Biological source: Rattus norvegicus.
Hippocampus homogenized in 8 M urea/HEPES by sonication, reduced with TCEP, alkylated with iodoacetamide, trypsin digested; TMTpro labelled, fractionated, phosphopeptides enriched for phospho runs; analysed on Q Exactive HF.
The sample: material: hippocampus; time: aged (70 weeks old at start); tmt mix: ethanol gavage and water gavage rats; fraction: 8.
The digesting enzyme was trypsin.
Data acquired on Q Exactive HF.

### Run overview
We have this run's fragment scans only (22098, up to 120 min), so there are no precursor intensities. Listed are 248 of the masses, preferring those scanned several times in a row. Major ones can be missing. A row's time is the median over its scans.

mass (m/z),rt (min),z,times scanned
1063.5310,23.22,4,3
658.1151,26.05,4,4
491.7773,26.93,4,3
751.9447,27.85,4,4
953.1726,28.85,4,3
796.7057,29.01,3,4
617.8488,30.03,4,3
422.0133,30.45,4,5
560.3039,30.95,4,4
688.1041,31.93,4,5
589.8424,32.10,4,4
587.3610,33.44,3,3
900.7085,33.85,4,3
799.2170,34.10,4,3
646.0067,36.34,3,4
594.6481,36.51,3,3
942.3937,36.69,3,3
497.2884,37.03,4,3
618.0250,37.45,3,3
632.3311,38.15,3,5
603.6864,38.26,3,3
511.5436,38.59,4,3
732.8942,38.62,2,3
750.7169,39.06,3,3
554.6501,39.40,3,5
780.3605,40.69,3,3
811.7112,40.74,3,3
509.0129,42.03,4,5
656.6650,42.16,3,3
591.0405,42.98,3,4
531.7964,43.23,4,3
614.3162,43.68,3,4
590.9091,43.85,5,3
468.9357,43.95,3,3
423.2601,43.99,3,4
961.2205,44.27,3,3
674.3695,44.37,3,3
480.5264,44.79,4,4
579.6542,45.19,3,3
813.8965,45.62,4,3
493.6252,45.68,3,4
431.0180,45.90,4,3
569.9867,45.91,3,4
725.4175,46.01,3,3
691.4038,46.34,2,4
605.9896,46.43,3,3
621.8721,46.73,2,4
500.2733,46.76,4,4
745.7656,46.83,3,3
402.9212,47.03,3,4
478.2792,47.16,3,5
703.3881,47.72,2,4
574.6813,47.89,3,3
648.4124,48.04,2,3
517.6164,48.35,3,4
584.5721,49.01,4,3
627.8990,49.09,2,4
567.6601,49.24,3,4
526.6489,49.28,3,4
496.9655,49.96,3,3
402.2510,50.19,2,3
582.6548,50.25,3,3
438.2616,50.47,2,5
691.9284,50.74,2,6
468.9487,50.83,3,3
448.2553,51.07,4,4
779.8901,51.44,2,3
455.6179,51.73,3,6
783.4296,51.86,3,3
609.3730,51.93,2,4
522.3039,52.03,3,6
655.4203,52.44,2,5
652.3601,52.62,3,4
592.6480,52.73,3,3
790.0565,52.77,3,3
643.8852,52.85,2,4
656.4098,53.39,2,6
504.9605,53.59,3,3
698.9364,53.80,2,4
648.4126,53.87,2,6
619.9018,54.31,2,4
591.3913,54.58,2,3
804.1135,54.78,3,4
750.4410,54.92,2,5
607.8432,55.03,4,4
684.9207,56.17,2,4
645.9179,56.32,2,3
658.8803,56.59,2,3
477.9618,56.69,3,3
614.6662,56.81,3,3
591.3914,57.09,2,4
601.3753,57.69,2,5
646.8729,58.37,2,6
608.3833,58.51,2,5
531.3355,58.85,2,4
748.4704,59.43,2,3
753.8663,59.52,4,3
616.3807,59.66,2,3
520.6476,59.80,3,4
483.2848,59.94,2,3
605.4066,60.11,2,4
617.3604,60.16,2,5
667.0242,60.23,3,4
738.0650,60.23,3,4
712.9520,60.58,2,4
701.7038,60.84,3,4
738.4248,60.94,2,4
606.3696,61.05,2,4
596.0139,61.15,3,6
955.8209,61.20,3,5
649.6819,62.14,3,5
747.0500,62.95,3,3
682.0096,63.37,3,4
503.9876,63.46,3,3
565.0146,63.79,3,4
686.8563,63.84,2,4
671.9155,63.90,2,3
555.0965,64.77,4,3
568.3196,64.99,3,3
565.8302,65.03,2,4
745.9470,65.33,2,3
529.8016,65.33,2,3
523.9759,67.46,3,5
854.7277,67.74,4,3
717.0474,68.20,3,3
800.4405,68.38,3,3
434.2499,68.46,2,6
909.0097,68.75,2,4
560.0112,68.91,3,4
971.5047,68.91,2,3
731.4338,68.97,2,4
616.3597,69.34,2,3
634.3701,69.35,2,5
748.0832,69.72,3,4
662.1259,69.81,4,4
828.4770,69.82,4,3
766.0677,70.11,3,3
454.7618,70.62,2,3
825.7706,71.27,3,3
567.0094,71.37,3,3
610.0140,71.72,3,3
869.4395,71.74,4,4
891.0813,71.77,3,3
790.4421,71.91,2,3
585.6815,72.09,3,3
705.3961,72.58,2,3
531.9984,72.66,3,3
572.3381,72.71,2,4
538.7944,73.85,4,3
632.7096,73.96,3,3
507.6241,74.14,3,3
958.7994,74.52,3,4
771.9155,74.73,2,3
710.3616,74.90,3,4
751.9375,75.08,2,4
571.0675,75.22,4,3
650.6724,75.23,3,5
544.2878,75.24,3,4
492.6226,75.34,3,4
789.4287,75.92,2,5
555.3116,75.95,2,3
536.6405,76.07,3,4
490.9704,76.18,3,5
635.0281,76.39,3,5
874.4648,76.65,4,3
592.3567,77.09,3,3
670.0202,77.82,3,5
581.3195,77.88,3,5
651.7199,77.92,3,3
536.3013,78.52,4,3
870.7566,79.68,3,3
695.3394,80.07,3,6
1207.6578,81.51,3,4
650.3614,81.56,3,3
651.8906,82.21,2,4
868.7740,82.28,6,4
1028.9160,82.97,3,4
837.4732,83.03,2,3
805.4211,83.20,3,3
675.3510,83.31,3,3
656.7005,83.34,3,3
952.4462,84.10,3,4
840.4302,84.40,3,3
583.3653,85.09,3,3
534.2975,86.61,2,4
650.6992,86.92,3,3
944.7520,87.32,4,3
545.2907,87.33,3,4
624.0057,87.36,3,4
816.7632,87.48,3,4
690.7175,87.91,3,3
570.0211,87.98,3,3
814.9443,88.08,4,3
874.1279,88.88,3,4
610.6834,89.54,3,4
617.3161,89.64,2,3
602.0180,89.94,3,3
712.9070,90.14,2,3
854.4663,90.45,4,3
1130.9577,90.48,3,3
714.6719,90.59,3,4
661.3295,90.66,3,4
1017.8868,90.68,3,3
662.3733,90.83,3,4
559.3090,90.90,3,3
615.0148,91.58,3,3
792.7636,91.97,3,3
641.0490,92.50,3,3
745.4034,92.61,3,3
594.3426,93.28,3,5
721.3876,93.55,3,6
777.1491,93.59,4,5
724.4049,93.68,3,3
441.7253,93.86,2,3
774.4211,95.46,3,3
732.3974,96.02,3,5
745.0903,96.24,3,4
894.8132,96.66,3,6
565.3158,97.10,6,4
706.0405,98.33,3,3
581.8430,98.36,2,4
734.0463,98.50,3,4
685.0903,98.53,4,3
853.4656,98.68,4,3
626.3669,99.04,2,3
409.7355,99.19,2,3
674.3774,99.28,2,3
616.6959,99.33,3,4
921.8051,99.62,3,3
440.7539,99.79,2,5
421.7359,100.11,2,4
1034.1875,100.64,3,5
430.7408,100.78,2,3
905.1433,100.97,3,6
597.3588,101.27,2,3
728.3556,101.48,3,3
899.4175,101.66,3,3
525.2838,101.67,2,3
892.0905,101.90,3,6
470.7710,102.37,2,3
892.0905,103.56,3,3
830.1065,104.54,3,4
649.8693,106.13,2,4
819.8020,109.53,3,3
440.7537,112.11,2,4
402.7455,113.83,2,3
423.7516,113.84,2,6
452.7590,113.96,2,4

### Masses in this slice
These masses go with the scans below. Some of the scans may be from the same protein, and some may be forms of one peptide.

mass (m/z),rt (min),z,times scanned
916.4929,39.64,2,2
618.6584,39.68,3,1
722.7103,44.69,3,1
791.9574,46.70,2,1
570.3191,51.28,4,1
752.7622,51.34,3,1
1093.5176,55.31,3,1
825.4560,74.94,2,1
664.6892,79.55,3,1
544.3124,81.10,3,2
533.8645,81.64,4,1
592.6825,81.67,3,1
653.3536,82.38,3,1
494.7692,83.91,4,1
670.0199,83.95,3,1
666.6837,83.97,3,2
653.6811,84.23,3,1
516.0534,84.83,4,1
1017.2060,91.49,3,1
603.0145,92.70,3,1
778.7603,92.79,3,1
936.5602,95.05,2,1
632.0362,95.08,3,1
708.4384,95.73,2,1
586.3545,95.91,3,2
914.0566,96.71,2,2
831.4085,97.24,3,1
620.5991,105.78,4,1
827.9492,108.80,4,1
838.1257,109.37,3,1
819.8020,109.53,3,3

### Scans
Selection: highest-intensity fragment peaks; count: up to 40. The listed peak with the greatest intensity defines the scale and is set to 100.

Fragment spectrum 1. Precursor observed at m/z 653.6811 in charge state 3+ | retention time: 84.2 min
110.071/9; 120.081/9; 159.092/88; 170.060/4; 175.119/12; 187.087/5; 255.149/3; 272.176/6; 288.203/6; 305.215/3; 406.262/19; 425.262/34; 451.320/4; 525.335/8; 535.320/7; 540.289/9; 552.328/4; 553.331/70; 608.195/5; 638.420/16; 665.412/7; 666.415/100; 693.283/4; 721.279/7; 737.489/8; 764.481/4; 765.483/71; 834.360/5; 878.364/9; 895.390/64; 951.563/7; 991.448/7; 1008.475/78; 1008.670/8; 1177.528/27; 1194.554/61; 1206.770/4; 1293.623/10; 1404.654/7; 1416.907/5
Ions assigned:
* 666.42 = b3
* 159.09 = imm(W)
* 1008.48 = y8
* 765.48 = b4
* 553.33 = b2
* 895.39 = y7
* 1194.55 = y9
* 425.26 = y3
* 1177.53 = y9-NH3
* 406.26 = b1
* 638.42 = a3
* 175.12 = y1
* 1293.62 = y10
* 540.29 = y4
* 110.07 = imm(H)
* 878.36 = y7-NH3
* 120.08 = imm(F)
* 737.49 = a4
* 525.34 = a2
* 951.56 = b5
* 535.32 = b2-H2O
* 991.45 = y8-NH3
* 288.20 = y2
* 305.22 = tag ion
Proposed peptide: (tmtpro)-TFLVWIN(-nh3)EEDHLR
Confidence in the match: 0.70
Runners-up: anything else, 0.30

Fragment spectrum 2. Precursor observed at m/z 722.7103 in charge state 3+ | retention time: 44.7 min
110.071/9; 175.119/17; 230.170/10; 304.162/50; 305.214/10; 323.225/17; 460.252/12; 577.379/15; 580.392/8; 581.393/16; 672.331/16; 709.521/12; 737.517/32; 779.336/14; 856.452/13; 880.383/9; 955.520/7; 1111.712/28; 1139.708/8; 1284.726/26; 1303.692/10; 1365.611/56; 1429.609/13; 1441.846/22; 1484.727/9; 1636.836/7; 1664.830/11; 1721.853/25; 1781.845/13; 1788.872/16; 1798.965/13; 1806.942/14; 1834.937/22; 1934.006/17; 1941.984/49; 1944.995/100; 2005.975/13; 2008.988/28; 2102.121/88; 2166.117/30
Ions assigned:
* 1365.61 = y12-CH4SO
* 304.16 = y2
* 737.52 = b1
* 2166.12 = precursor
* 1111.71 = a5
* 175.12 = y1
* 779.34 = y6
* 1798.97 = b11-CH4SO
* 1429.61 = y12
* 709.52 = a1
* 305.21 = tag ion
* 880.38 = y7
* 1139.71 = b5
Proposed peptide: (tmtpro)-K(tmtpro)PASFM(ox)TSIC(cam)DER
Confidence in the match: 0.99

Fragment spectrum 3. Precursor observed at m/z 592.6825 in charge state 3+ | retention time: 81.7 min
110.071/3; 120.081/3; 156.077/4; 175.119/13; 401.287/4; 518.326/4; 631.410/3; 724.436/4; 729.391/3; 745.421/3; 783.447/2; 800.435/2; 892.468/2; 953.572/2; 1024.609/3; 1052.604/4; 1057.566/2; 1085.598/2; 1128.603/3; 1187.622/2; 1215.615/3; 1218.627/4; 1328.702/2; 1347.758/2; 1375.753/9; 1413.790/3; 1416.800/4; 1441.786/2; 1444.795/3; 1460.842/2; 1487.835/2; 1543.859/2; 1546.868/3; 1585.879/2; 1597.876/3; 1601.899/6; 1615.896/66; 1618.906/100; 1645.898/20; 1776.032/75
Ions assigned: nothing assigned
Proposed peptide: unassigned

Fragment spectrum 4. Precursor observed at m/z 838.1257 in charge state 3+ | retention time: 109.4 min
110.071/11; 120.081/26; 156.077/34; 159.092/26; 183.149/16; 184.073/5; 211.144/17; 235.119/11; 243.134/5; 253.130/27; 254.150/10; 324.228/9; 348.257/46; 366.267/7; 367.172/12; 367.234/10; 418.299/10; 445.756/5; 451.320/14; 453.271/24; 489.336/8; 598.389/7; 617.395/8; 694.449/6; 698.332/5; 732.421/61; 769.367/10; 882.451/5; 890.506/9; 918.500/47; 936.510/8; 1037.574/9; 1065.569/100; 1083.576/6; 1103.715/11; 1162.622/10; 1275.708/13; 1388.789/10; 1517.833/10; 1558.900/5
Ions assigned:
* 1065.57 = b6
* 732.42 = b4
* 918.50 = b5
* 156.08 = y1
* 253.13 = y2
* 159.09 = imm(W)
* 120.08 = imm(F)
* 453.27 = internal PLLE
* 211.14 = internal PL
* 183.15 = internal PL-CO
* 1275.71 = b8
* 367.17 = y3
* 110.07 = imm(H)
* 235.12 = y2-H2O
* 418.30 = b1
* 1162.62 = b7
* 1388.79 = b9
* 1517.83 = b10
* 769.37 = y7
* 1037.57 = a6
* 324.23 = internal PLL
* 890.51 = a5
* 617.40 = b3
* 489.34 = b2
* 243.13 = internal LE
* 882.45 = y8
* 698.33 = y6
Proposed peptide: (tmtpro)-LAQDWFPLLELLAM(ox)ALNPH
Confidence in the match: 0.99

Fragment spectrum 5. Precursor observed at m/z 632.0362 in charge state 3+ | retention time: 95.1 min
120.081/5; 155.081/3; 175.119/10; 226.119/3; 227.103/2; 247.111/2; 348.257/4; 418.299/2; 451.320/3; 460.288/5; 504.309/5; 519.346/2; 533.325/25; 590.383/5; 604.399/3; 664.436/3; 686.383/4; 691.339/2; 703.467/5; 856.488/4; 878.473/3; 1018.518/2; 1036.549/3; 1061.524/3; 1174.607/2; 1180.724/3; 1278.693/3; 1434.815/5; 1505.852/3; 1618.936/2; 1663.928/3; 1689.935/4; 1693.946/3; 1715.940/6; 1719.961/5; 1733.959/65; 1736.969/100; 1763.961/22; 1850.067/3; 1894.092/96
Ions assigned:
* 1894.09 = precursor
* 175.12 = y1
* 460.29 = y4
* 1434.82 = b11
* 703.47 = b4
* 590.38 = b3
* 856.49 = y8
* 686.38 = y6
* 1061.52 = y10-NH3
* 1505.85 = b12
* 1174.61 = y11-NH3
* 519.35 = b2
* 1618.94 = b13
Proposed peptide: (tmtpro)-TIAIIAEGIPEALTR with a sodium ion in place of a proton (+21.982 Da); the site is not settled
Confidence in the match: 0.35
Runners-up: anything else, 0.65

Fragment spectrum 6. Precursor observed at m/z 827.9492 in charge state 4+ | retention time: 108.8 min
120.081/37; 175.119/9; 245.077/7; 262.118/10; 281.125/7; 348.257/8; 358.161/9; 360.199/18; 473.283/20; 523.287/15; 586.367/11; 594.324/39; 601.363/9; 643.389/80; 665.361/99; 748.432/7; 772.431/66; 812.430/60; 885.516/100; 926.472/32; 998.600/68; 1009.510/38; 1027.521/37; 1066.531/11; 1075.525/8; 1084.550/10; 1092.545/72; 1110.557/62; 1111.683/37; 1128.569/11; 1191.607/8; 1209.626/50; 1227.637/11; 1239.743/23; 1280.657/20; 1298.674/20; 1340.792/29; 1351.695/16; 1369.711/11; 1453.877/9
Ions assigned:
* 885.52 = y8
* 665.36 = b4
* 643.39 = y6
* 998.60 = y9
* 772.43 = y7
* 1110.56 = b8-H2O
* 812.43 = b5
* 1209.63 = b9-H2O
* 594.32 = b3
* 1009.51 = b7-H2O
* 1111.68 = y10
* 120.08 = imm(F)
* 1027.52 = b7
* 926.47 = b6
* 1340.79 = y12
* 1239.74 = y11
* 1280.66 = b10-H2O
* 1298.67 = b10
* 473.28 = y4
* 360.20 = y3
* 1351.70 = b11-H2O
* 523.29 = b2
* 586.37 = y5
* 1369.71 = b11
* 1227.64 = b9
* 1128.57 = b8
* 262.12 = internal FN
* 175.12 = y1
* 601.36 = b4-CH4SO
* 1453.88 = y13
* 358.16 = internal LED
* 245.08 = internal ED
* 748.43 = b5-CH4SO
Proposed peptide: (tmtpro)-M(ox)AAAFNTTVAALEDELTQLILEGLINAR
Confidence in the match: 0.99

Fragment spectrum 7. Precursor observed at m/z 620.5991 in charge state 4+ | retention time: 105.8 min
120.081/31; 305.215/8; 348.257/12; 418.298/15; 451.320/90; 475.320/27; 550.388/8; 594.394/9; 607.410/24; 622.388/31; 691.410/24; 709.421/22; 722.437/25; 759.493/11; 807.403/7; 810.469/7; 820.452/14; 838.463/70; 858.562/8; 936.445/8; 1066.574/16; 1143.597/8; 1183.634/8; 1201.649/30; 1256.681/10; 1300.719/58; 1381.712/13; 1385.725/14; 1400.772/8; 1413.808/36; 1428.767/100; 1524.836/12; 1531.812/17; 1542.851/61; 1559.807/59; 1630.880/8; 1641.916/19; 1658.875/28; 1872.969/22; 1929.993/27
Ions assigned: nothing assigned
Proposed peptide: unidentified

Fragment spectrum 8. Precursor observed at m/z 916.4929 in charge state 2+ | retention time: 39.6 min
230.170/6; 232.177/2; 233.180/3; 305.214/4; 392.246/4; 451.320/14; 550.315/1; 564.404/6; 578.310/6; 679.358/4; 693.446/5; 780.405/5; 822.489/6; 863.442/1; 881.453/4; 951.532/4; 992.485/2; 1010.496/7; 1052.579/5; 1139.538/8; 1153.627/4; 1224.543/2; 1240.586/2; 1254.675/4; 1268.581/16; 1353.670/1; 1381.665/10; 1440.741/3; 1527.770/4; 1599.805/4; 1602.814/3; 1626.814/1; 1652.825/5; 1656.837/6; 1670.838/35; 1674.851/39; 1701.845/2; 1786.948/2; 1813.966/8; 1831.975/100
Ions assigned:
* 1831.98 = precursor
* 1268.58 = b9
* 451.32 = y1
* 1381.67 = b10
* 1139.54 = b8
* 1010.50 = b7
* 564.40 = y2
* 578.31 = b3
* 822.49 = y4
* 693.45 = y3
* 1052.58 = y6
* 780.41 = b5
* 679.36 = b4
* 392.25 = b1
* 1254.68 = y8
* 305.21 = tag ion
* 881.45 = b6
* 951.53 = y5
* 1153.63 = y7
* 1440.74 = y10
* 1240.59 = a9
* 992.49 = b7-H2O
* 863.44 = b6-H2O
* 1353.67 = a10
* 550.32 = a3
Proposed peptide: (tmtpro)-SGETTTEEEIK(tmtpro)
Confidence in the match: 0.99

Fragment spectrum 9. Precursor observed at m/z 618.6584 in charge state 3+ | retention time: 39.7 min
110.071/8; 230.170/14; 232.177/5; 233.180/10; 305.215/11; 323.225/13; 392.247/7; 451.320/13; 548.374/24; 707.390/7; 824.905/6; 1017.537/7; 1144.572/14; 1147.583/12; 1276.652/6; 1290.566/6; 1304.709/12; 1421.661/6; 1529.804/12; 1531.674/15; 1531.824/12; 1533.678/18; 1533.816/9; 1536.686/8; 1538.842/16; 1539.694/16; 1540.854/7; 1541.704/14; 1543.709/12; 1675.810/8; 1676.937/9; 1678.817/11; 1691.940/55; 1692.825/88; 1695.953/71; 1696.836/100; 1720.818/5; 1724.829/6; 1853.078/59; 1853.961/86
Ions assigned:
* 1853.96 = precursor
* 451.32 = y1
* 305.22 = tag ion
* 392.25 = b1
* 1290.57 = b9
* 1276.65 = y8
Proposed peptide: (tmtpro)-SGETTTEEEIK(tmtpro) and a sodium ion in place of a proton (+21.982 Da), position not fixed by the fragments
Confidence in the match: 0.40
Runners-up: anything else, 0.60

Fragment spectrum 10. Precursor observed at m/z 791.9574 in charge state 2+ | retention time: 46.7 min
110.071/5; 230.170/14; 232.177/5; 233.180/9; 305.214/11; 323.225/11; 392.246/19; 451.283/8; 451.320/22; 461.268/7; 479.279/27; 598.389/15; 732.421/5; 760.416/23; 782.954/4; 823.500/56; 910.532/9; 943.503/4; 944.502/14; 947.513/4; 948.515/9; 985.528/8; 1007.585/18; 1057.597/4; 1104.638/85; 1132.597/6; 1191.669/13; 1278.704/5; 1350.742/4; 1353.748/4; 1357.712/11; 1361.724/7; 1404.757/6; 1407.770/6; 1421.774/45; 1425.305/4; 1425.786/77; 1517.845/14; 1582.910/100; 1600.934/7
Ions assigned:
* 1582.91 = precursor
* 1104.64 = y7
* 823.50 = y4
* 479.28 = b2
* 760.42 = b5
* 451.32 = y1
* 392.25 = b1
* 1007.59 = y6
* 598.39 = y2
* 1191.67 = y8
* 305.21 = tag ion
* 910.53 = y5
* 451.28 = a2
* 985.53 = b7
* 461.27 = b2-H2O
* 1132.60 = b8
* 732.42 = a5
* 782.95 = precursor-H2O(2+)
Proposed peptide: (tmtpro)-SSPPSPQFK(tmtpro)
Confidence in the match: 0.99

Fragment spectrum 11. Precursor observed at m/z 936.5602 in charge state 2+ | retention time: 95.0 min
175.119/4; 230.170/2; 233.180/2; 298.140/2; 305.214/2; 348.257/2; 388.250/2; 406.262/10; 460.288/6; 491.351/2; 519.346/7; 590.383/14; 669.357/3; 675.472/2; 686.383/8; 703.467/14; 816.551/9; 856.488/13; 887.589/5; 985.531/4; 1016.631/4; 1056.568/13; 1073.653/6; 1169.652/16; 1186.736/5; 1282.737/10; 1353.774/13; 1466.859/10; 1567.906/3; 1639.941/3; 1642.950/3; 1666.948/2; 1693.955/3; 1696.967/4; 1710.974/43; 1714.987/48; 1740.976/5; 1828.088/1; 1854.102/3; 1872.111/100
Ions assigned:
* 1872.11 = precursor
* 1169.65 = y11
* 590.38 = b3
* 703.47 = b4
* 1353.77 = y13
* 1056.57 = y10
* 856.49 = y8
* 1466.86 = y14
* 406.26 = b1
* 1282.74 = y12
* 816.55 = b5
* 686.38 = y6
* 519.35 = b2
* 460.29 = y4
* 1073.65 = b8
* 887.59 = b6
* 1186.74 = b9
* 985.53 = y9
* 175.12 = y1
* 1016.63 = b7
* 669.36 = y6-NH3
* 305.21 = tag ion
* 298.14 = internal PEA
* 675.47 = a4
* 491.35 = a2
Proposed peptide: (tmtpro)-TIAIIAEGIPEALTR
Confidence in the match: 0.95
Runners-up: (tmtpro)-TLAIIAEGIPEALTR, 0.05
Mass alone cannot separate the I and L versions.

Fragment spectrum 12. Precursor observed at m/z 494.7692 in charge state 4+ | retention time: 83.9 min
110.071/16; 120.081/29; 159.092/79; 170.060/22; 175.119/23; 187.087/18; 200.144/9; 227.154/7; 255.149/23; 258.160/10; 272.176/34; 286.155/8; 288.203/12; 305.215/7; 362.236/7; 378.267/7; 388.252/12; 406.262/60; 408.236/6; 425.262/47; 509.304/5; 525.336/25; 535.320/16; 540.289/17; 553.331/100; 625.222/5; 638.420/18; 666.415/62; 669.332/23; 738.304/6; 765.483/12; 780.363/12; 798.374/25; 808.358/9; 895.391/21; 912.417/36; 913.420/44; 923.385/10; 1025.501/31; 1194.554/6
Ions assigned:
* 553.33 = b2
* 159.09 = imm(W)
* 666.42 = b3
* 406.26 = b1
* 425.26 = y3
* 912.42 = y7
* 1025.50 = y8
* 120.08 = imm(F)
* 798.37 = y6
* 525.34 = a2
* 175.12 = y1
* 669.33 = y5
* 895.39 = y7-NH3
* 638.42 = a3
* 540.29 = y4
* 110.07 = imm(H)
* 535.32 = b2-H2O
* 765.48 = b4
* 780.36 = y6-H2O
* 288.20 = y2
* 258.16 = internal VW-CO
* 286.16 = internal VW
* 378.27 = a1
* 305.22 = tag ion
* 1194.55 = y9-NH3
* 408.24 = y3-NH3
Proposed peptide: (tmtpro)-TFLVWINEEDHLR
Confidence in the match: 0.99

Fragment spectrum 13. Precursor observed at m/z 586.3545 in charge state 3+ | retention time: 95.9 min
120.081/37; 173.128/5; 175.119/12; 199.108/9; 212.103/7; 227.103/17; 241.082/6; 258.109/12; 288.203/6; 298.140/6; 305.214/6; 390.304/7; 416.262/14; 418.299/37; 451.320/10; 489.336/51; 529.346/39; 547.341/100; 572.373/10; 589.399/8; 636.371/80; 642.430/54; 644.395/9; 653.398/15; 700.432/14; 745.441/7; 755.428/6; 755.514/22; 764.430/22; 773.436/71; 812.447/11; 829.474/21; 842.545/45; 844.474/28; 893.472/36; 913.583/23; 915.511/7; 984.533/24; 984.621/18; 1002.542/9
Ions assigned:
* 547.34 = b2
* 773.44 = b4
* 642.43 = y5
* 842.55 = y7
* 529.35 = y4
* 418.30 = b1
* 844.47 = b5
* 984.53 = b7-H2O
* 913.58 = y8
* 755.51 = y6
* 984.62 = y9
* 227.10 = internal EP
* 416.26 = y3
* 175.12 = y1
* 644.40 = b3
* 199.11 = internal EP-CO
* 1002.54 = b7
* 915.51 = b6
* 745.44 = a4
* 390.30 = a1
* 298.14 = internal PEA
* 755.43 = b4-H2O
* 305.21 = tag ion
* 288.20 = y2
Proposed peptide: (tmtpro)-LEPEAASLLLQLR
Confidence in the match: 0.99

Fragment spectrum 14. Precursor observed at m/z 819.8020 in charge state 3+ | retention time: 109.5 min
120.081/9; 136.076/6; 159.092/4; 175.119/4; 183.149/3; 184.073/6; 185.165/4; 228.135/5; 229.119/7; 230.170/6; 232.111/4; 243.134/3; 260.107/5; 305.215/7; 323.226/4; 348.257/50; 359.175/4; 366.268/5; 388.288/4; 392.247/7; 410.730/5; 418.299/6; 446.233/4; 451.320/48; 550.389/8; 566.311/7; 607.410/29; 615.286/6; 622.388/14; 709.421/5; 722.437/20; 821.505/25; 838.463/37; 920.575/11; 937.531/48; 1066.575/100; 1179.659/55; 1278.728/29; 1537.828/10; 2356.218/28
Ions assigned:
* 1066.58 = b7
* 1179.66 = b8
* 937.53 = b6
* 451.32 = y1
* 838.46 = b5
* 607.41 = y3
* 1278.73 = b9
* 821.51 = y5
* 722.44 = y4
* 622.39 = b3
* 920.58 = y6
* 1537.83 = b11
* 120.08 = imm(F)
* 550.39 = y2
* 305.22 = tag ion
* 229.12 = internal EV
* 418.30 = b1
* 709.42 = b4
* 228.14 = internal VQ
* 260.11 = internal QM
* 359.18 = internal VQM
* 232.11 = internal QM-CO
* 243.13 = internal EL
Proposed peptide: (tmtpro)-LGFSEVELVQMVVDGVK(tmtpro)
Confidence in the match: 0.99

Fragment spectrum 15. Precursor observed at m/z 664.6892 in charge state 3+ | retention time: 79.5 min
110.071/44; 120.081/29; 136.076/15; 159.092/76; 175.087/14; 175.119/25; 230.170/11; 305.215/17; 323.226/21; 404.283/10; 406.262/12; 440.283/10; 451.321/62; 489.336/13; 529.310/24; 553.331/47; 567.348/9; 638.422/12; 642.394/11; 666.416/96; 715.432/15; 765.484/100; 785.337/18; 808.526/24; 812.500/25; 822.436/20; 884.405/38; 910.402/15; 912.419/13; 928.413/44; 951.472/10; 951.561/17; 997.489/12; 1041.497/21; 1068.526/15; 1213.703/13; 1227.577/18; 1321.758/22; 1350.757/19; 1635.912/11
Relative to scan 12, the neutral mass is about 16.00 Da heavier. Shared peaks include that scan's b1, b2, b3, b4 and y1. Shifted by that mass: scan 12's y7 to 928.41, y8 to 1041.50.
Ions assigned:
* 765.48 = b4
* 666.42 = b3
* 159.09 = imm(W)
* 553.33 = b2
* 928.41 = y7
* 110.07 = imm(H)
* 120.08 = imm(F)
* 175.12 = y1
* 1041.50 = y8
* 1227.58 = y9
* 305.22 = tag ion
* 951.56 = b5
* 910.40 = y7-H2O
* 638.42 = a3
* 406.26 = b1
Proposed peptide: (tmtpro)-TFLVWINEEDH(ox)LR
Confidence in the match: 0.65
Runners-up: anything else, 0.35

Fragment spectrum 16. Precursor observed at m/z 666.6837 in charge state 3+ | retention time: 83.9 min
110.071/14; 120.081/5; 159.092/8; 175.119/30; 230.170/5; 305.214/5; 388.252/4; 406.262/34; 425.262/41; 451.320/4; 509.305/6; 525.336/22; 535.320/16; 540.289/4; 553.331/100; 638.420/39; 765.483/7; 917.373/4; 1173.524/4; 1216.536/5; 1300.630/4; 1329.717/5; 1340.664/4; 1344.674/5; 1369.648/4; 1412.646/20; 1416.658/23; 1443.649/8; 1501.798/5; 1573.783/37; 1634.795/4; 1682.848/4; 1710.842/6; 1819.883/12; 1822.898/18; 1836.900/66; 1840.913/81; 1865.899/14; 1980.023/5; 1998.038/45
Compared with scan 12, the neutral mass is about 21.98 Da heavier. Recurring here: that scan's b1, b2, b4, y1, y3 and y4.
Ions assigned:
* 553.33 = b2
* 1998.04 = precursor
* 425.26 = y3
* 638.42 = a3
* 1573.78 = b10
* 406.26 = b1
* 175.12 = y1
* 525.34 = a2
* 535.32 = b2-H2O
* 110.07 = imm(H)
* 159.09 = imm(W)
* 765.48 = b4
* 1710.84 = b11
* 120.08 = imm(F)
* 1216.54 = y9-NH3
* 1329.72 = b8
* 305.21 = tag ion
* 1682.85 = a11
* 540.29 = y4
* 917.37 = y7-NH3
Proposed peptide: (tmtpro)-TFLVWINEEDHLR plus a sodium ion in place of a proton (+21.982 Da), site not determined
Confidence in the match: 0.90

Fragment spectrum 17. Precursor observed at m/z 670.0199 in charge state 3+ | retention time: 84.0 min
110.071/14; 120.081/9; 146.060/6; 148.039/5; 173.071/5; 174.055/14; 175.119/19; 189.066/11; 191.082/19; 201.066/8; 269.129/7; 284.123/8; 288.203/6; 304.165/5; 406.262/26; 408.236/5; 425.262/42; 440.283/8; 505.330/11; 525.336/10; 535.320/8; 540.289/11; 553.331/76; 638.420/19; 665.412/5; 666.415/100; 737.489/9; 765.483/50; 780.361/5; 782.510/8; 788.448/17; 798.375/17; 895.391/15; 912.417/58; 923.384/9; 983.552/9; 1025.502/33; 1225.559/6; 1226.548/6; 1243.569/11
Relative to scan 12, the neutral mass is about 31.99 Da heavier. The peaks in common include that scan's b4, y1, y2, y3, y4, y6, y7 and y8.
Ions assigned:
* 666.42 = b3
* 553.33 = b2
* 912.42 = y7
* 765.48 = b4
* 425.26 = y3
* 1025.50 = y8
* 406.26 = b1
* 175.12 = y1
* 638.42 = a3
* 798.38 = y6
* 895.39 = y7-NH3
* 110.07 = imm(H)
* 1243.57 = y9
* 540.29 = y4
* 525.34 = a2
* 120.08 = imm(F)
* 737.49 = a4
* 983.55 = b5
* 535.32 = b2-H2O
* 1226.55 = y9-NH3
* 288.20 = y2
* 1225.56 = y9-H2O
* 780.36 = y6-H2O
* 408.24 = y3-NH3
Proposed peptide: (tmtpro)-TFLVW(diox)INEEDHLR
Confidence in the match: 0.90

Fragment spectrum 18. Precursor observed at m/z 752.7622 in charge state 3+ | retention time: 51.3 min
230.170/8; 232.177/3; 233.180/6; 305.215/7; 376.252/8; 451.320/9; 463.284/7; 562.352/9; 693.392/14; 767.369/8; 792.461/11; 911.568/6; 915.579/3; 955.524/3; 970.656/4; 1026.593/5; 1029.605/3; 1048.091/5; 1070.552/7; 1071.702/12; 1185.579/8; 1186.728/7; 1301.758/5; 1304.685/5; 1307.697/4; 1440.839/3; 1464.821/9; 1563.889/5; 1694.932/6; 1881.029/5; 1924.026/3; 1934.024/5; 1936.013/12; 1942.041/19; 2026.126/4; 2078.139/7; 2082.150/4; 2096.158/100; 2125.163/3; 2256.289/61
Ions assigned:
* 693.39 = b4
* 1071.70 = y4
* 792.46 = b5
* 1464.82 = y7
* 562.35 = b3
* 451.32 = y1
* 1185.58 = b8
* 376.25 = b1
* 1186.73 = y5
* 1070.55 = b7
* 463.28 = b2
* 305.22 = tag ion
* 1694.93 = y9
* 1563.89 = y8
* 1301.76 = y6
* 1881.03 = y11
* 970.66 = y3
* 955.52 = b6
Proposed peptide: (tmtpro)-ASVMVYDDTSK(tmtpro)K(tmtpro)
Confidence in the match: 0.99

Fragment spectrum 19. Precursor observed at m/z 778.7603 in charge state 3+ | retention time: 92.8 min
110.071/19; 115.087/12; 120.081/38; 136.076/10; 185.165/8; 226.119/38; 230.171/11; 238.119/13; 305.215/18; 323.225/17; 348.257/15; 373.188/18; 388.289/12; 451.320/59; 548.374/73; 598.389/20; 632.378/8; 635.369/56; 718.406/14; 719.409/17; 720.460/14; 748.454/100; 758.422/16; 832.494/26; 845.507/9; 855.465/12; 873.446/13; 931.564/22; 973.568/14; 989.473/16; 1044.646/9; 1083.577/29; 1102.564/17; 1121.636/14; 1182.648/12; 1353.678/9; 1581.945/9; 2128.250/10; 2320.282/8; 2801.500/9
Ions assigned:
* 748.45 = b4
* 451.32 = y1
* 635.37 = b3
* 120.08 = imm(F)
* 598.39 = y2
* 305.22 = tag ion
* 373.19 = internal PQF
* 758.42 = y3
* 973.57 = b6
* 720.46 = a4
* 873.45 = y4
* 845.51 = b5
Proposed peptide: (tmtpro)-TTQIPQFLLDDC(cam)FK(tmtpro)
Confidence in the match: 0.99

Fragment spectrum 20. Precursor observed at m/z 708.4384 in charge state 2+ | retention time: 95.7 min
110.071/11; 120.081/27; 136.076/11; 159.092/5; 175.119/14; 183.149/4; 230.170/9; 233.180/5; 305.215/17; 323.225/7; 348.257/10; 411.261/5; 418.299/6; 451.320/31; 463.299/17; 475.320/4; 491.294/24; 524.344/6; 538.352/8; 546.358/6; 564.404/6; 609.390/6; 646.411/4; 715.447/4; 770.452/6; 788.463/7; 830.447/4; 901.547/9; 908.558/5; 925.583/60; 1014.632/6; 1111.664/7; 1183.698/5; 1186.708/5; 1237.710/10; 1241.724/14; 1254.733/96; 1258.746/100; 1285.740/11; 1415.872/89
Ions assigned:
* 1415.87 = precursor
* 925.58 = y8
* 491.29 = b1
* 463.30 = y8(2+)
* 305.22 = tag ion
* 175.12 = y1
* 901.55 = b5
* 788.46 = b4
* 1014.63 = b6
* 524.34 = internal PLSLI
* 770.45 = b4-H2O
* 159.09 = imm(W)
* 411.26 = internal PLSL
* 908.56 = y8-NH3
* 715.45 = y6
Proposed peptide: (tmtpro)-WPLSLIINR
Confidence in the match: 0.99

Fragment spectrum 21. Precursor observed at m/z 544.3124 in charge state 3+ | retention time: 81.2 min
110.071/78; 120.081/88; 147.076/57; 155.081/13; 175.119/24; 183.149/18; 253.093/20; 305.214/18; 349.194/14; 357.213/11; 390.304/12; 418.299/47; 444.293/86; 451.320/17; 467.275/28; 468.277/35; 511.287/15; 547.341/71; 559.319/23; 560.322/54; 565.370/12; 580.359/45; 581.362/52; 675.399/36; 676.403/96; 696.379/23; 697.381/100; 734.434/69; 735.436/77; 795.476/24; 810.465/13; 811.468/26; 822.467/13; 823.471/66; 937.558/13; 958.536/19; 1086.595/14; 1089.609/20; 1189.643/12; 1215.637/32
Ions assigned:
* 120.08 = imm(F)
* 444.29 = y4
* 110.07 = imm(H)
* 547.34 = b2
* 418.30 = b1
* 675.40 = b3
* 175.12 = y1
* 696.38 = y6
* 559.32 = y5
* 305.21 = tag ion
* 822.47 = b4
* 390.30 = a1
Proposed peptide: (tmtpro)-IEQFIHDVGLR
Confidence in the match: 0.99

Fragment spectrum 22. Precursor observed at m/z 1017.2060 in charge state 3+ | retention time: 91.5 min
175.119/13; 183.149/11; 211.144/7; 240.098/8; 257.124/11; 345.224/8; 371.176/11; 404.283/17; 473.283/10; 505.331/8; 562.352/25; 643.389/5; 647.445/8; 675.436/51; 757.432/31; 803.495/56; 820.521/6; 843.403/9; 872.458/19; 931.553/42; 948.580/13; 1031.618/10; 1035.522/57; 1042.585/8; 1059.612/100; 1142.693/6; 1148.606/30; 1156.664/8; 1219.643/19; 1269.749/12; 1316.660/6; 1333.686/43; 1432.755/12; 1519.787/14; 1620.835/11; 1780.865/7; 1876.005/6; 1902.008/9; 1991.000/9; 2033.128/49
Ions assigned:
* 1059.61 = b7
* 1035.52 = y9
* 803.50 = b5
* 675.44 = b4
* 1333.69 = y12
* 931.55 = b6
* 757.43 = y7
* 1148.61 = y10
* 562.35 = b3
* 1219.64 = y11
* 872.46 = y8
* 404.28 = b1
* 1519.79 = y14
* 175.12 = y1
* 1269.75 = b9
* 1432.76 = y13
* 257.12 = internal QQ
* 371.18 = internal PLC(cam)
* 183.15 = internal PL-CO
* 1620.84 = y15
* 473.28 = y4
* 1031.62 = a7
* 1902.01 = b15
* 1991.00 = y18
* 345.22 = y3
* 1042.59 = b7-NH3
* 505.33 = b2
* 1156.66 = b8
* 647.45 = a4
* 1780.87 = y16
* 211.14 = internal PL
* 1316.66 = y12-NH3
* 643.39 = y6
Proposed peptide: (tmtpro)-VTGLQQQPLC(cam)TSVNAIYDNAVQGLR
Confidence in the match: 0.99

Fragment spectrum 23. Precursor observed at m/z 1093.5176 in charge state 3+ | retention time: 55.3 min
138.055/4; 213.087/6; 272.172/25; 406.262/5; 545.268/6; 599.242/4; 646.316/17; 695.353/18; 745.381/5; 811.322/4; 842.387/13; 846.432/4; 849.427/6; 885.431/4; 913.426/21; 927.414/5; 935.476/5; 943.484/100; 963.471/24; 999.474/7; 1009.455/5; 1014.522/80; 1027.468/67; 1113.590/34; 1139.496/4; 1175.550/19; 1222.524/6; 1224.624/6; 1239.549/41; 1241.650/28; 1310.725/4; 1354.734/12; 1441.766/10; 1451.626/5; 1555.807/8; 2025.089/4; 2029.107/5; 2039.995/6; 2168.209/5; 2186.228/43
Ions assigned:
* 943.48 = y9
* 1014.52 = y10
* 1027.47 = b7
* 1239.55 = b9
* 1113.59 = y11
* 1241.65 = y12
* 272.17 = y2
* 963.47 = y19-NH3(2+)
* 913.43 = b6
* 1175.55 = b9-CH4SO
* 695.35 = b4
* 646.32 = y6
* 842.39 = b5
* 1354.73 = y13
* 1441.77 = y14
* 1555.81 = y15
* 999.47 = a7
* 213.09 = internal PD
* 2040.00 = y20
* 545.27 = y5
* 1222.52 = b9-NH3
* 849.43 = b6-CH4SO
* 1224.62 = y12-NH3
* 406.26 = b1
* 1009.46 = b7-H2O
* 745.38 = y7
* 1451.63 = b11
* 846.43 = y8
* 885.43 = a6
* 599.24 = internal PDGSQN
Proposed peptide: (tmtpro)-TSSDM(ox)ANPDPDGSQNSLQVAPTVTSGEPR
Confidence in the match: 0.99

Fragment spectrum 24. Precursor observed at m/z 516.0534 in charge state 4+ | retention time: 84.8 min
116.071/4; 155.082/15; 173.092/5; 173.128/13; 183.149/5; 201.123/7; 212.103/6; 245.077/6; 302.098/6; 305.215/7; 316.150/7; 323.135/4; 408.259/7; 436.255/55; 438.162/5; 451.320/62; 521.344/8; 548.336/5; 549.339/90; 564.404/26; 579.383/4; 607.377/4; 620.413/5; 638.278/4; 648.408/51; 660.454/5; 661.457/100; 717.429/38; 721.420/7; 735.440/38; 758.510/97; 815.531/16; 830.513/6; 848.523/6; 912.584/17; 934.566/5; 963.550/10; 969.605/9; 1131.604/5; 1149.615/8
Ions assigned:
* 661.46 = y3
* 758.51 = y4
* 549.34 = b2
* 451.32 = y1
* 436.26 = b1
* 648.41 = b3
* 735.44 = b4
* 717.43 = b4-H2O
* 564.40 = y2
* 912.58 = y6
* 815.53 = y5
* 155.08 = internal GP
* 173.13 = internal SL-CO
* 963.55 = b6
* 969.61 = y7
* 521.34 = a2
* 1149.62 = b8
* 305.22 = tag ion
* 316.15 = internal SLD
* 408.26 = a1
* 201.12 = internal SL
* 245.08 = internal DE
* 848.52 = b5
* 212.10 = internal GPG
* 830.51 = b5-H2O
* 302.10 = internal DEG
* 620.41 = a3
* 1131.60 = b8-H2O
Proposed peptide: (tmtpro)-MLVSLDEGPGPPIK(tmtpro)
Confidence in the match: 0.99

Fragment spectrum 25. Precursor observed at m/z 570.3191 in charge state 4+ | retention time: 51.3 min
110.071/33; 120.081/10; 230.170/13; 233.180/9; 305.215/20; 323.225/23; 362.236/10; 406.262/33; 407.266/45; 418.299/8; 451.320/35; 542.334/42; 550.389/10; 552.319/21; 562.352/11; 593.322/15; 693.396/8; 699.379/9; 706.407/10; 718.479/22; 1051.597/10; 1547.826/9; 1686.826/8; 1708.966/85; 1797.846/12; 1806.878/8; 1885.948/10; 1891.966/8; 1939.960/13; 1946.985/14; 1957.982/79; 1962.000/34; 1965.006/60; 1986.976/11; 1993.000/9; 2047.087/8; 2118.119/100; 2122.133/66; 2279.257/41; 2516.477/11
Ions assigned:
* 451.32 = y1
* 305.22 = tag ion
* 562.35 = b3
* 1885.95 = y11-NH3
* 693.40 = b4
Proposed peptide: (tmtpro)-ASVMVYDDTSK(tmtpro)K(tmtpro) with a sodium ion in place of a proton (+21.982 Da); the site is not settled
Confidence in the match: 0.40
Runners-up: anything else, 0.60

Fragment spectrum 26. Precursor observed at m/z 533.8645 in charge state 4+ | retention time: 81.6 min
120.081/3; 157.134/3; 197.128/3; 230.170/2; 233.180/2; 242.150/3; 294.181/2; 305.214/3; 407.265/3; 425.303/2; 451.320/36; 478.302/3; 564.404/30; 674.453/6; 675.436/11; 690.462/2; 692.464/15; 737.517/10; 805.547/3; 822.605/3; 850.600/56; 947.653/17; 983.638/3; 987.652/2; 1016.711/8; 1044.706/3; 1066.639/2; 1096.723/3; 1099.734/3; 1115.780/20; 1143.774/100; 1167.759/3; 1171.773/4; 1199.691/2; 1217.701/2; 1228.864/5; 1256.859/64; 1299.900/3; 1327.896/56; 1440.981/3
Ions assigned:
* 1143.77 = b5
* 1256.86 = b6
* 1327.90 = b7
* 850.60 = b2
* 451.32 = y1
* 564.40 = y2
* 1115.78 = a5
* 947.65 = b3
* 692.46 = y3
* 675.44 = y3-NH3
* 737.52 = b1
* 1016.71 = a4
* 674.45 = y3-H2O
* 1228.86 = a6
* 242.15 = internal IQ
* 197.13 = internal PV
* 1044.71 = b4
* 478.30 = internal PPVLA
* 822.61 = a2
* 305.21 = tag ion
* 407.27 = internal LPPV
* 1440.98 = b8
* 1299.90 = a7
* 805.55 = y4
* 294.18 = internal PPV
Proposed peptide: (tmtpro)-K(tmtpro)LPPVLAIQLK(tmtpro)
Confidence in the match: 0.99

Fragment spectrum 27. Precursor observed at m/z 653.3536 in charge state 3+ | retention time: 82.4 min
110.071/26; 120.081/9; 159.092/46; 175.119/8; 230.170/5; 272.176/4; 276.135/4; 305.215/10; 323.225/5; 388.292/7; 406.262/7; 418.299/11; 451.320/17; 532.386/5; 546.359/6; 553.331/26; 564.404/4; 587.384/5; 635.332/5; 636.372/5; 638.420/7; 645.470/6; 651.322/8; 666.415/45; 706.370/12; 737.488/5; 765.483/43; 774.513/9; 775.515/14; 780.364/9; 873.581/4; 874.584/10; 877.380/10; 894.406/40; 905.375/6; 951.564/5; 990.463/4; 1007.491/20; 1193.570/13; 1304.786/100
Ions assigned:
* 159.09 = imm(W)
* 666.42 = b3
* 765.48 = b4
* 894.41 = y7
* 553.33 = b2
* 110.07 = imm(H)
* 1007.49 = y8
* 1193.57 = y9
* 877.38 = y7-NH3
* 305.22 = tag ion
* 120.08 = imm(F)
* 780.36 = y6
* 651.32 = y5
* 175.12 = y1
* 406.26 = b1
* 638.42 = a3
* 951.56 = b5
* 737.49 = a4
* 990.46 = y8-NH3
Proposed peptide: (tmtpro)-TFLVWINEED(-h2o)HLR
Confidence in the match: 0.45
Runners-up: (tmtpro)-TFLVWINEE(-h2o)DHLR, 0.30; (tmtpro)-TFLVWINE(-h2o)EDHLR, 0.10; anything else, 0.15
The site of the modification is ambiguous.

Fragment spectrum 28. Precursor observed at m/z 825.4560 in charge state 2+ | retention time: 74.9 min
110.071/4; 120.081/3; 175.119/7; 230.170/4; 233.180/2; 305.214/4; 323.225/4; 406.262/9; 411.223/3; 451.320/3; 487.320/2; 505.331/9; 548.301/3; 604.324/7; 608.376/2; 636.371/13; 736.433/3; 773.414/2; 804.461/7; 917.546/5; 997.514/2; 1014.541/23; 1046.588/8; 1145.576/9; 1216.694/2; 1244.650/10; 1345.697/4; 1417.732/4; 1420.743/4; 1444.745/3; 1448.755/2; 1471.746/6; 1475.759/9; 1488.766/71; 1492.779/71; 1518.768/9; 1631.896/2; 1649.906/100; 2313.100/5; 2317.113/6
Ions assigned:
* 1649.91 = precursor
* 1014.54 = y9
* 636.37 = b3
* 1244.65 = y11
* 1145.58 = y10
* 406.26 = b1
* 505.33 = b2
* 1046.59 = b7
* 804.46 = b5
* 604.32 = y5
* 175.12 = y1
* 917.55 = b6
* 305.21 = tag ion
* 411.22 = internal PALE
* 997.51 = y9-NH3
* 608.38 = a3
* 487.32 = b2-H2O
* 1216.69 = b9
Proposed peptide: (tmtpro)-TVMPALEVAQMR
Confidence in the match: 0.99

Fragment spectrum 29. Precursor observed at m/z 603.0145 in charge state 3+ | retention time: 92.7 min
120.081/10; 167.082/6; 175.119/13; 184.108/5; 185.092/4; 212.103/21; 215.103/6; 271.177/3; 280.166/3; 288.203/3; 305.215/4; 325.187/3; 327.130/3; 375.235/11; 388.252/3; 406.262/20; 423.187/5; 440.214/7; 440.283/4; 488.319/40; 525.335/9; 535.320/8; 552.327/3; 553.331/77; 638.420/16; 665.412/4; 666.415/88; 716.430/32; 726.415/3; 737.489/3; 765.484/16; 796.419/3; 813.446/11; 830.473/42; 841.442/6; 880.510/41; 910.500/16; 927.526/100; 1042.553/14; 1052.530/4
Ions assigned:
* 927.53 = y8
* 666.42 = b3
* 553.33 = b2
* 830.47 = y7
* 880.51 = b5
* 488.32 = y4
* 716.43 = y6
* 212.10 = internal PN
* 406.26 = b1
* 765.48 = b4
* 638.42 = a3
* 910.50 = y8-NH3
* 1042.55 = y9
* 175.12 = y1
* 813.45 = y7-NH3
* 375.24 = y3
* 120.08 = imm(F)
* 525.34 = a2
* 535.32 = b2-H2O
* 440.21 = internal DPNL
* 215.10 = internal VD
* 184.11 = internal PN-CO
* 305.22 = tag ion
* 325.19 = internal PNL
* 288.20 = y2
* 327.13 = internal DPN
* 271.18 = y2-NH3
* 737.49 = a4
Proposed peptide: (tmtpro)-TFLVDPNLDLSIR
Confidence in the match: 0.99

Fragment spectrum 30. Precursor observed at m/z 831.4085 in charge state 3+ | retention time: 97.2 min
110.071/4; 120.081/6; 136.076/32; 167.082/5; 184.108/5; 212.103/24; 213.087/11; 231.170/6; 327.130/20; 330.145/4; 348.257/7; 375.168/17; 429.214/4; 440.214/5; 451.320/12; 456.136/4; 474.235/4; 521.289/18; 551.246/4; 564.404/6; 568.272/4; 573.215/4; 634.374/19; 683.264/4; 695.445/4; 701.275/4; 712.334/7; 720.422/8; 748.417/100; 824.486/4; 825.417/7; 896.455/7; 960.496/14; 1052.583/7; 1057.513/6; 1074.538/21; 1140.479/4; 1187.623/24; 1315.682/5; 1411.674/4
Ions assigned:
* 748.42 = b4
* 136.08 = imm(Y)
* 212.10 = internal NP
* 1187.62 = b8
* 1074.54 = b7
* 327.13 = internal NPD
* 634.37 = b3
* 521.29 = b2
* 375.17 = internal PNY
* 960.50 = b6
* 213.09 = internal PD
* 720.42 = a4
* 1057.51 = b7-NH3
* 231.17 = y2
* 440.21 = internal DLNP
* 1315.68 = b9
* 184.11 = internal NP-CO
* 568.27 = internal PDNLQ
* 474.24 = internal PNYV
Proposed peptide: (tmtpro)-TDLNPDNLQGGDDLDPNYVL
Confidence in the match: 0.90

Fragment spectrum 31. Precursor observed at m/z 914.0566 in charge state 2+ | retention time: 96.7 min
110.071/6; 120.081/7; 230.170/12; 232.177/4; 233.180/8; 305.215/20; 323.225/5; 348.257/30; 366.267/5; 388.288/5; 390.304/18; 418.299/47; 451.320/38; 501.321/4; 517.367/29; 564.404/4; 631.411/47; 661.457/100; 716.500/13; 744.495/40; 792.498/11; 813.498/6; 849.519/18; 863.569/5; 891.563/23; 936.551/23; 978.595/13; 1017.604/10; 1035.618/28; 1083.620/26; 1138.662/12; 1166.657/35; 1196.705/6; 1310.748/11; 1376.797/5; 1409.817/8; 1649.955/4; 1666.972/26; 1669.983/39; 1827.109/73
Ions assigned:
* 661.46 = y3
* 1827.11 = precursor
* 631.41 = b3
* 418.30 = b1
* 744.50 = b4
* 451.32 = y1
* 1166.66 = b8
* 517.37 = b2
* 1035.62 = b7
* 1083.62 = y7
* 891.56 = b5
* 936.55 = y6
* 305.22 = tag ion
* 390.30 = a1
* 849.52 = y5
* 978.60 = b6
* 716.50 = a4
* 1138.66 = a8
* 1310.75 = y9
* 792.50 = y4
* 1017.60 = b7-H2O
* 1409.82 = y10
* 120.08 = imm(F)
* 1196.71 = y8
* 1376.80 = b10
* 863.57 = a5
* 564.40 = y2
Proposed peptide: (tmtpro)-LVNIFSGMPLK(tmtpro)
Confidence in the match: 0.99

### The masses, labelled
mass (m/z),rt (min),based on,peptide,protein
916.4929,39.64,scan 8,(tmtpro)-SGETTTEEEIK(tmtpro),Acsf2
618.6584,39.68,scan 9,(tmtpro)-SGETTTEEEIK(tmtpro) with a sodium ion in place of a proton (+21.982 Da); the site is not settled (only a guess),"Acsf2, if the peptide is right"
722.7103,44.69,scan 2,(tmtpro)-K(tmtpro)PASFM(ox)TSIC(cam)DER,Acly
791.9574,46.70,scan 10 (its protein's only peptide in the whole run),(tmtpro)-SSPPSPQFK(tmtpro),Ate1 (rests on one peptide)
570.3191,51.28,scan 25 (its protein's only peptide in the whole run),"(tmtpro)-ASVMVYDDTSK(tmtpro)K(tmtpro) and a sodium ion in place of a proton (+21.982 Da), position not fixed by the fragments (only a guess)","Evl, if the peptide is right (rests on one peptide)"
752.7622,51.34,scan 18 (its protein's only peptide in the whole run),(tmtpro)-ASVMVYDDTSK(tmtpro)K(tmtpro),Evl (rests on one peptide)
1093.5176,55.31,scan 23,(tmtpro)-TSSDM(ox)ANPDPDGSQNSLQVAPTVTSGEPR,Pitpnm1
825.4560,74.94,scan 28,(tmtpro)-TVMPALEVAQMR,Pitpnm1
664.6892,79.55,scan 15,(tmtpro)-TFLVWINEEDH(ox)LR (uncertain),"Ckb, if the peptide is right"
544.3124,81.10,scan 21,(tmtpro)-IEQFIHDVGLR,Pitpnm1
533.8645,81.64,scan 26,(tmtpro)-K(tmtpro)LPPVLAIQLK(tmtpro),Usp9x
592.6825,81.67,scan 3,not assigned,-
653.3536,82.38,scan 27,(tmtpro)-TFLVWINEED(-h2o)HLR (site uncertain),Ckb
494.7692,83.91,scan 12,(tmtpro)-TFLVWINEEDHLR,Ckb
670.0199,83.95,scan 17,(tmtpro)-TFLVW(diox)INEEDHLR,Ckb
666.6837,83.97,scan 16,"(tmtpro)-TFLVWINEEDHLR, carrying a sodium ion in place of a proton (+21.982 Da) at an undetermined site",Ckb
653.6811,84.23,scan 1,(tmtpro)-TFLVWIN(-nh3)EEDHLR (uncertain),"Ckb, if the peptide is right"
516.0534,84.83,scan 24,(tmtpro)-MLVSLDEGPGPPIK(tmtpro),Usp9x
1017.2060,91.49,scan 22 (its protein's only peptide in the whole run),(tmtpro)-VTGLQQQPLC(cam)TSVNAIYDNAVQGLR,Lrrc59 (rests on one peptide)
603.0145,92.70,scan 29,(tmtpro)-TFLVDPNLDLSIR,Tubgcp2
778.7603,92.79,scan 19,(tmtpro)-TTQIPQFLLDDC(cam)FK(tmtpro),Ythdc2
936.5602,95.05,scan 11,(tmtpro)-TIAIIAEGIPEALTR,Acly
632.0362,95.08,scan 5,(tmtpro)-TIAIIAEGIPEALTR with a sodium ion in place of a proton (+21.982 Da); the site is not settled (only a guess),"Acly, if the peptide is right"
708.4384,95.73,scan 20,(tmtpro)-WPLSLIINR,Tubgcp2
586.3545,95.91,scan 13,(tmtpro)-LEPEAASLLLQLR,Ythdc2
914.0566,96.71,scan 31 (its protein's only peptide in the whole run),(tmtpro)-LVNIFSGMPLK(tmtpro),Extl2 (rests on one peptide)
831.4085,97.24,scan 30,(tmtpro)-TDLNPDNLQGGDDLDPNYVL,Ckb
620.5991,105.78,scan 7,not assigned,-
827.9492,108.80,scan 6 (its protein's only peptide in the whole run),(tmtpro)-M(ox)AAAFNTTVAALEDELTQLILEGLINAR,Gps1 (rests on one peptide)
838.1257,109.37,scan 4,(tmtpro)-LAQDWFPLLELLAM(ox)ALNPH,Usp9x
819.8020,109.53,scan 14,(tmtpro)-LGFSEVELVQMVVDGVK(tmtpro),Ckb

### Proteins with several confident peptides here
- Scans 2 and 11: 2 peptides of ATP-citrate synthase (Acly, P16638). These scans cover residues 592-606 and 835-847 of its 1100 residues. Scan 5 may belong here too.
- Scans 4, 24 and 26: 3 peptides of ubiquitinyl hydrolase 1 (Usp9x, A0A0G2K2C7). These scans cover residues 163-181, 1793-1803 and 2211-2224 of its 2559 residues.
- Scans 12, 14, 16, 17, 27 and 30: 3 peptides of Creatine kinase B-type (Ckb, P07335). These scans cover residues 108-127, 224-236 and 342-358 of its 381 residues. Scans 1 and 15 may belong here too.
- Scans 13 and 19: 2 peptides of 3'-5' RNA helicase YTHDC2 (Ythdc2, A0A8I5ZKH1). These scans cover residues 227-240 and 1119-1131 of its 1434 residues.
- Scans 20 and 29: 2 peptides of Gamma-tubulin complex component (Tubgcp2, A6HXD6). These scans cover residues 245-257 and 624-632 of its 905 residues.
- Scans 21, 23 and 28: 3 peptides of Membrane-associated phosphatidylinositol transfer protein 1 (Pitpnm1, Q5U2N3). These scans cover residues 206-216, 632-660 and 707-718 of its 1242 residues.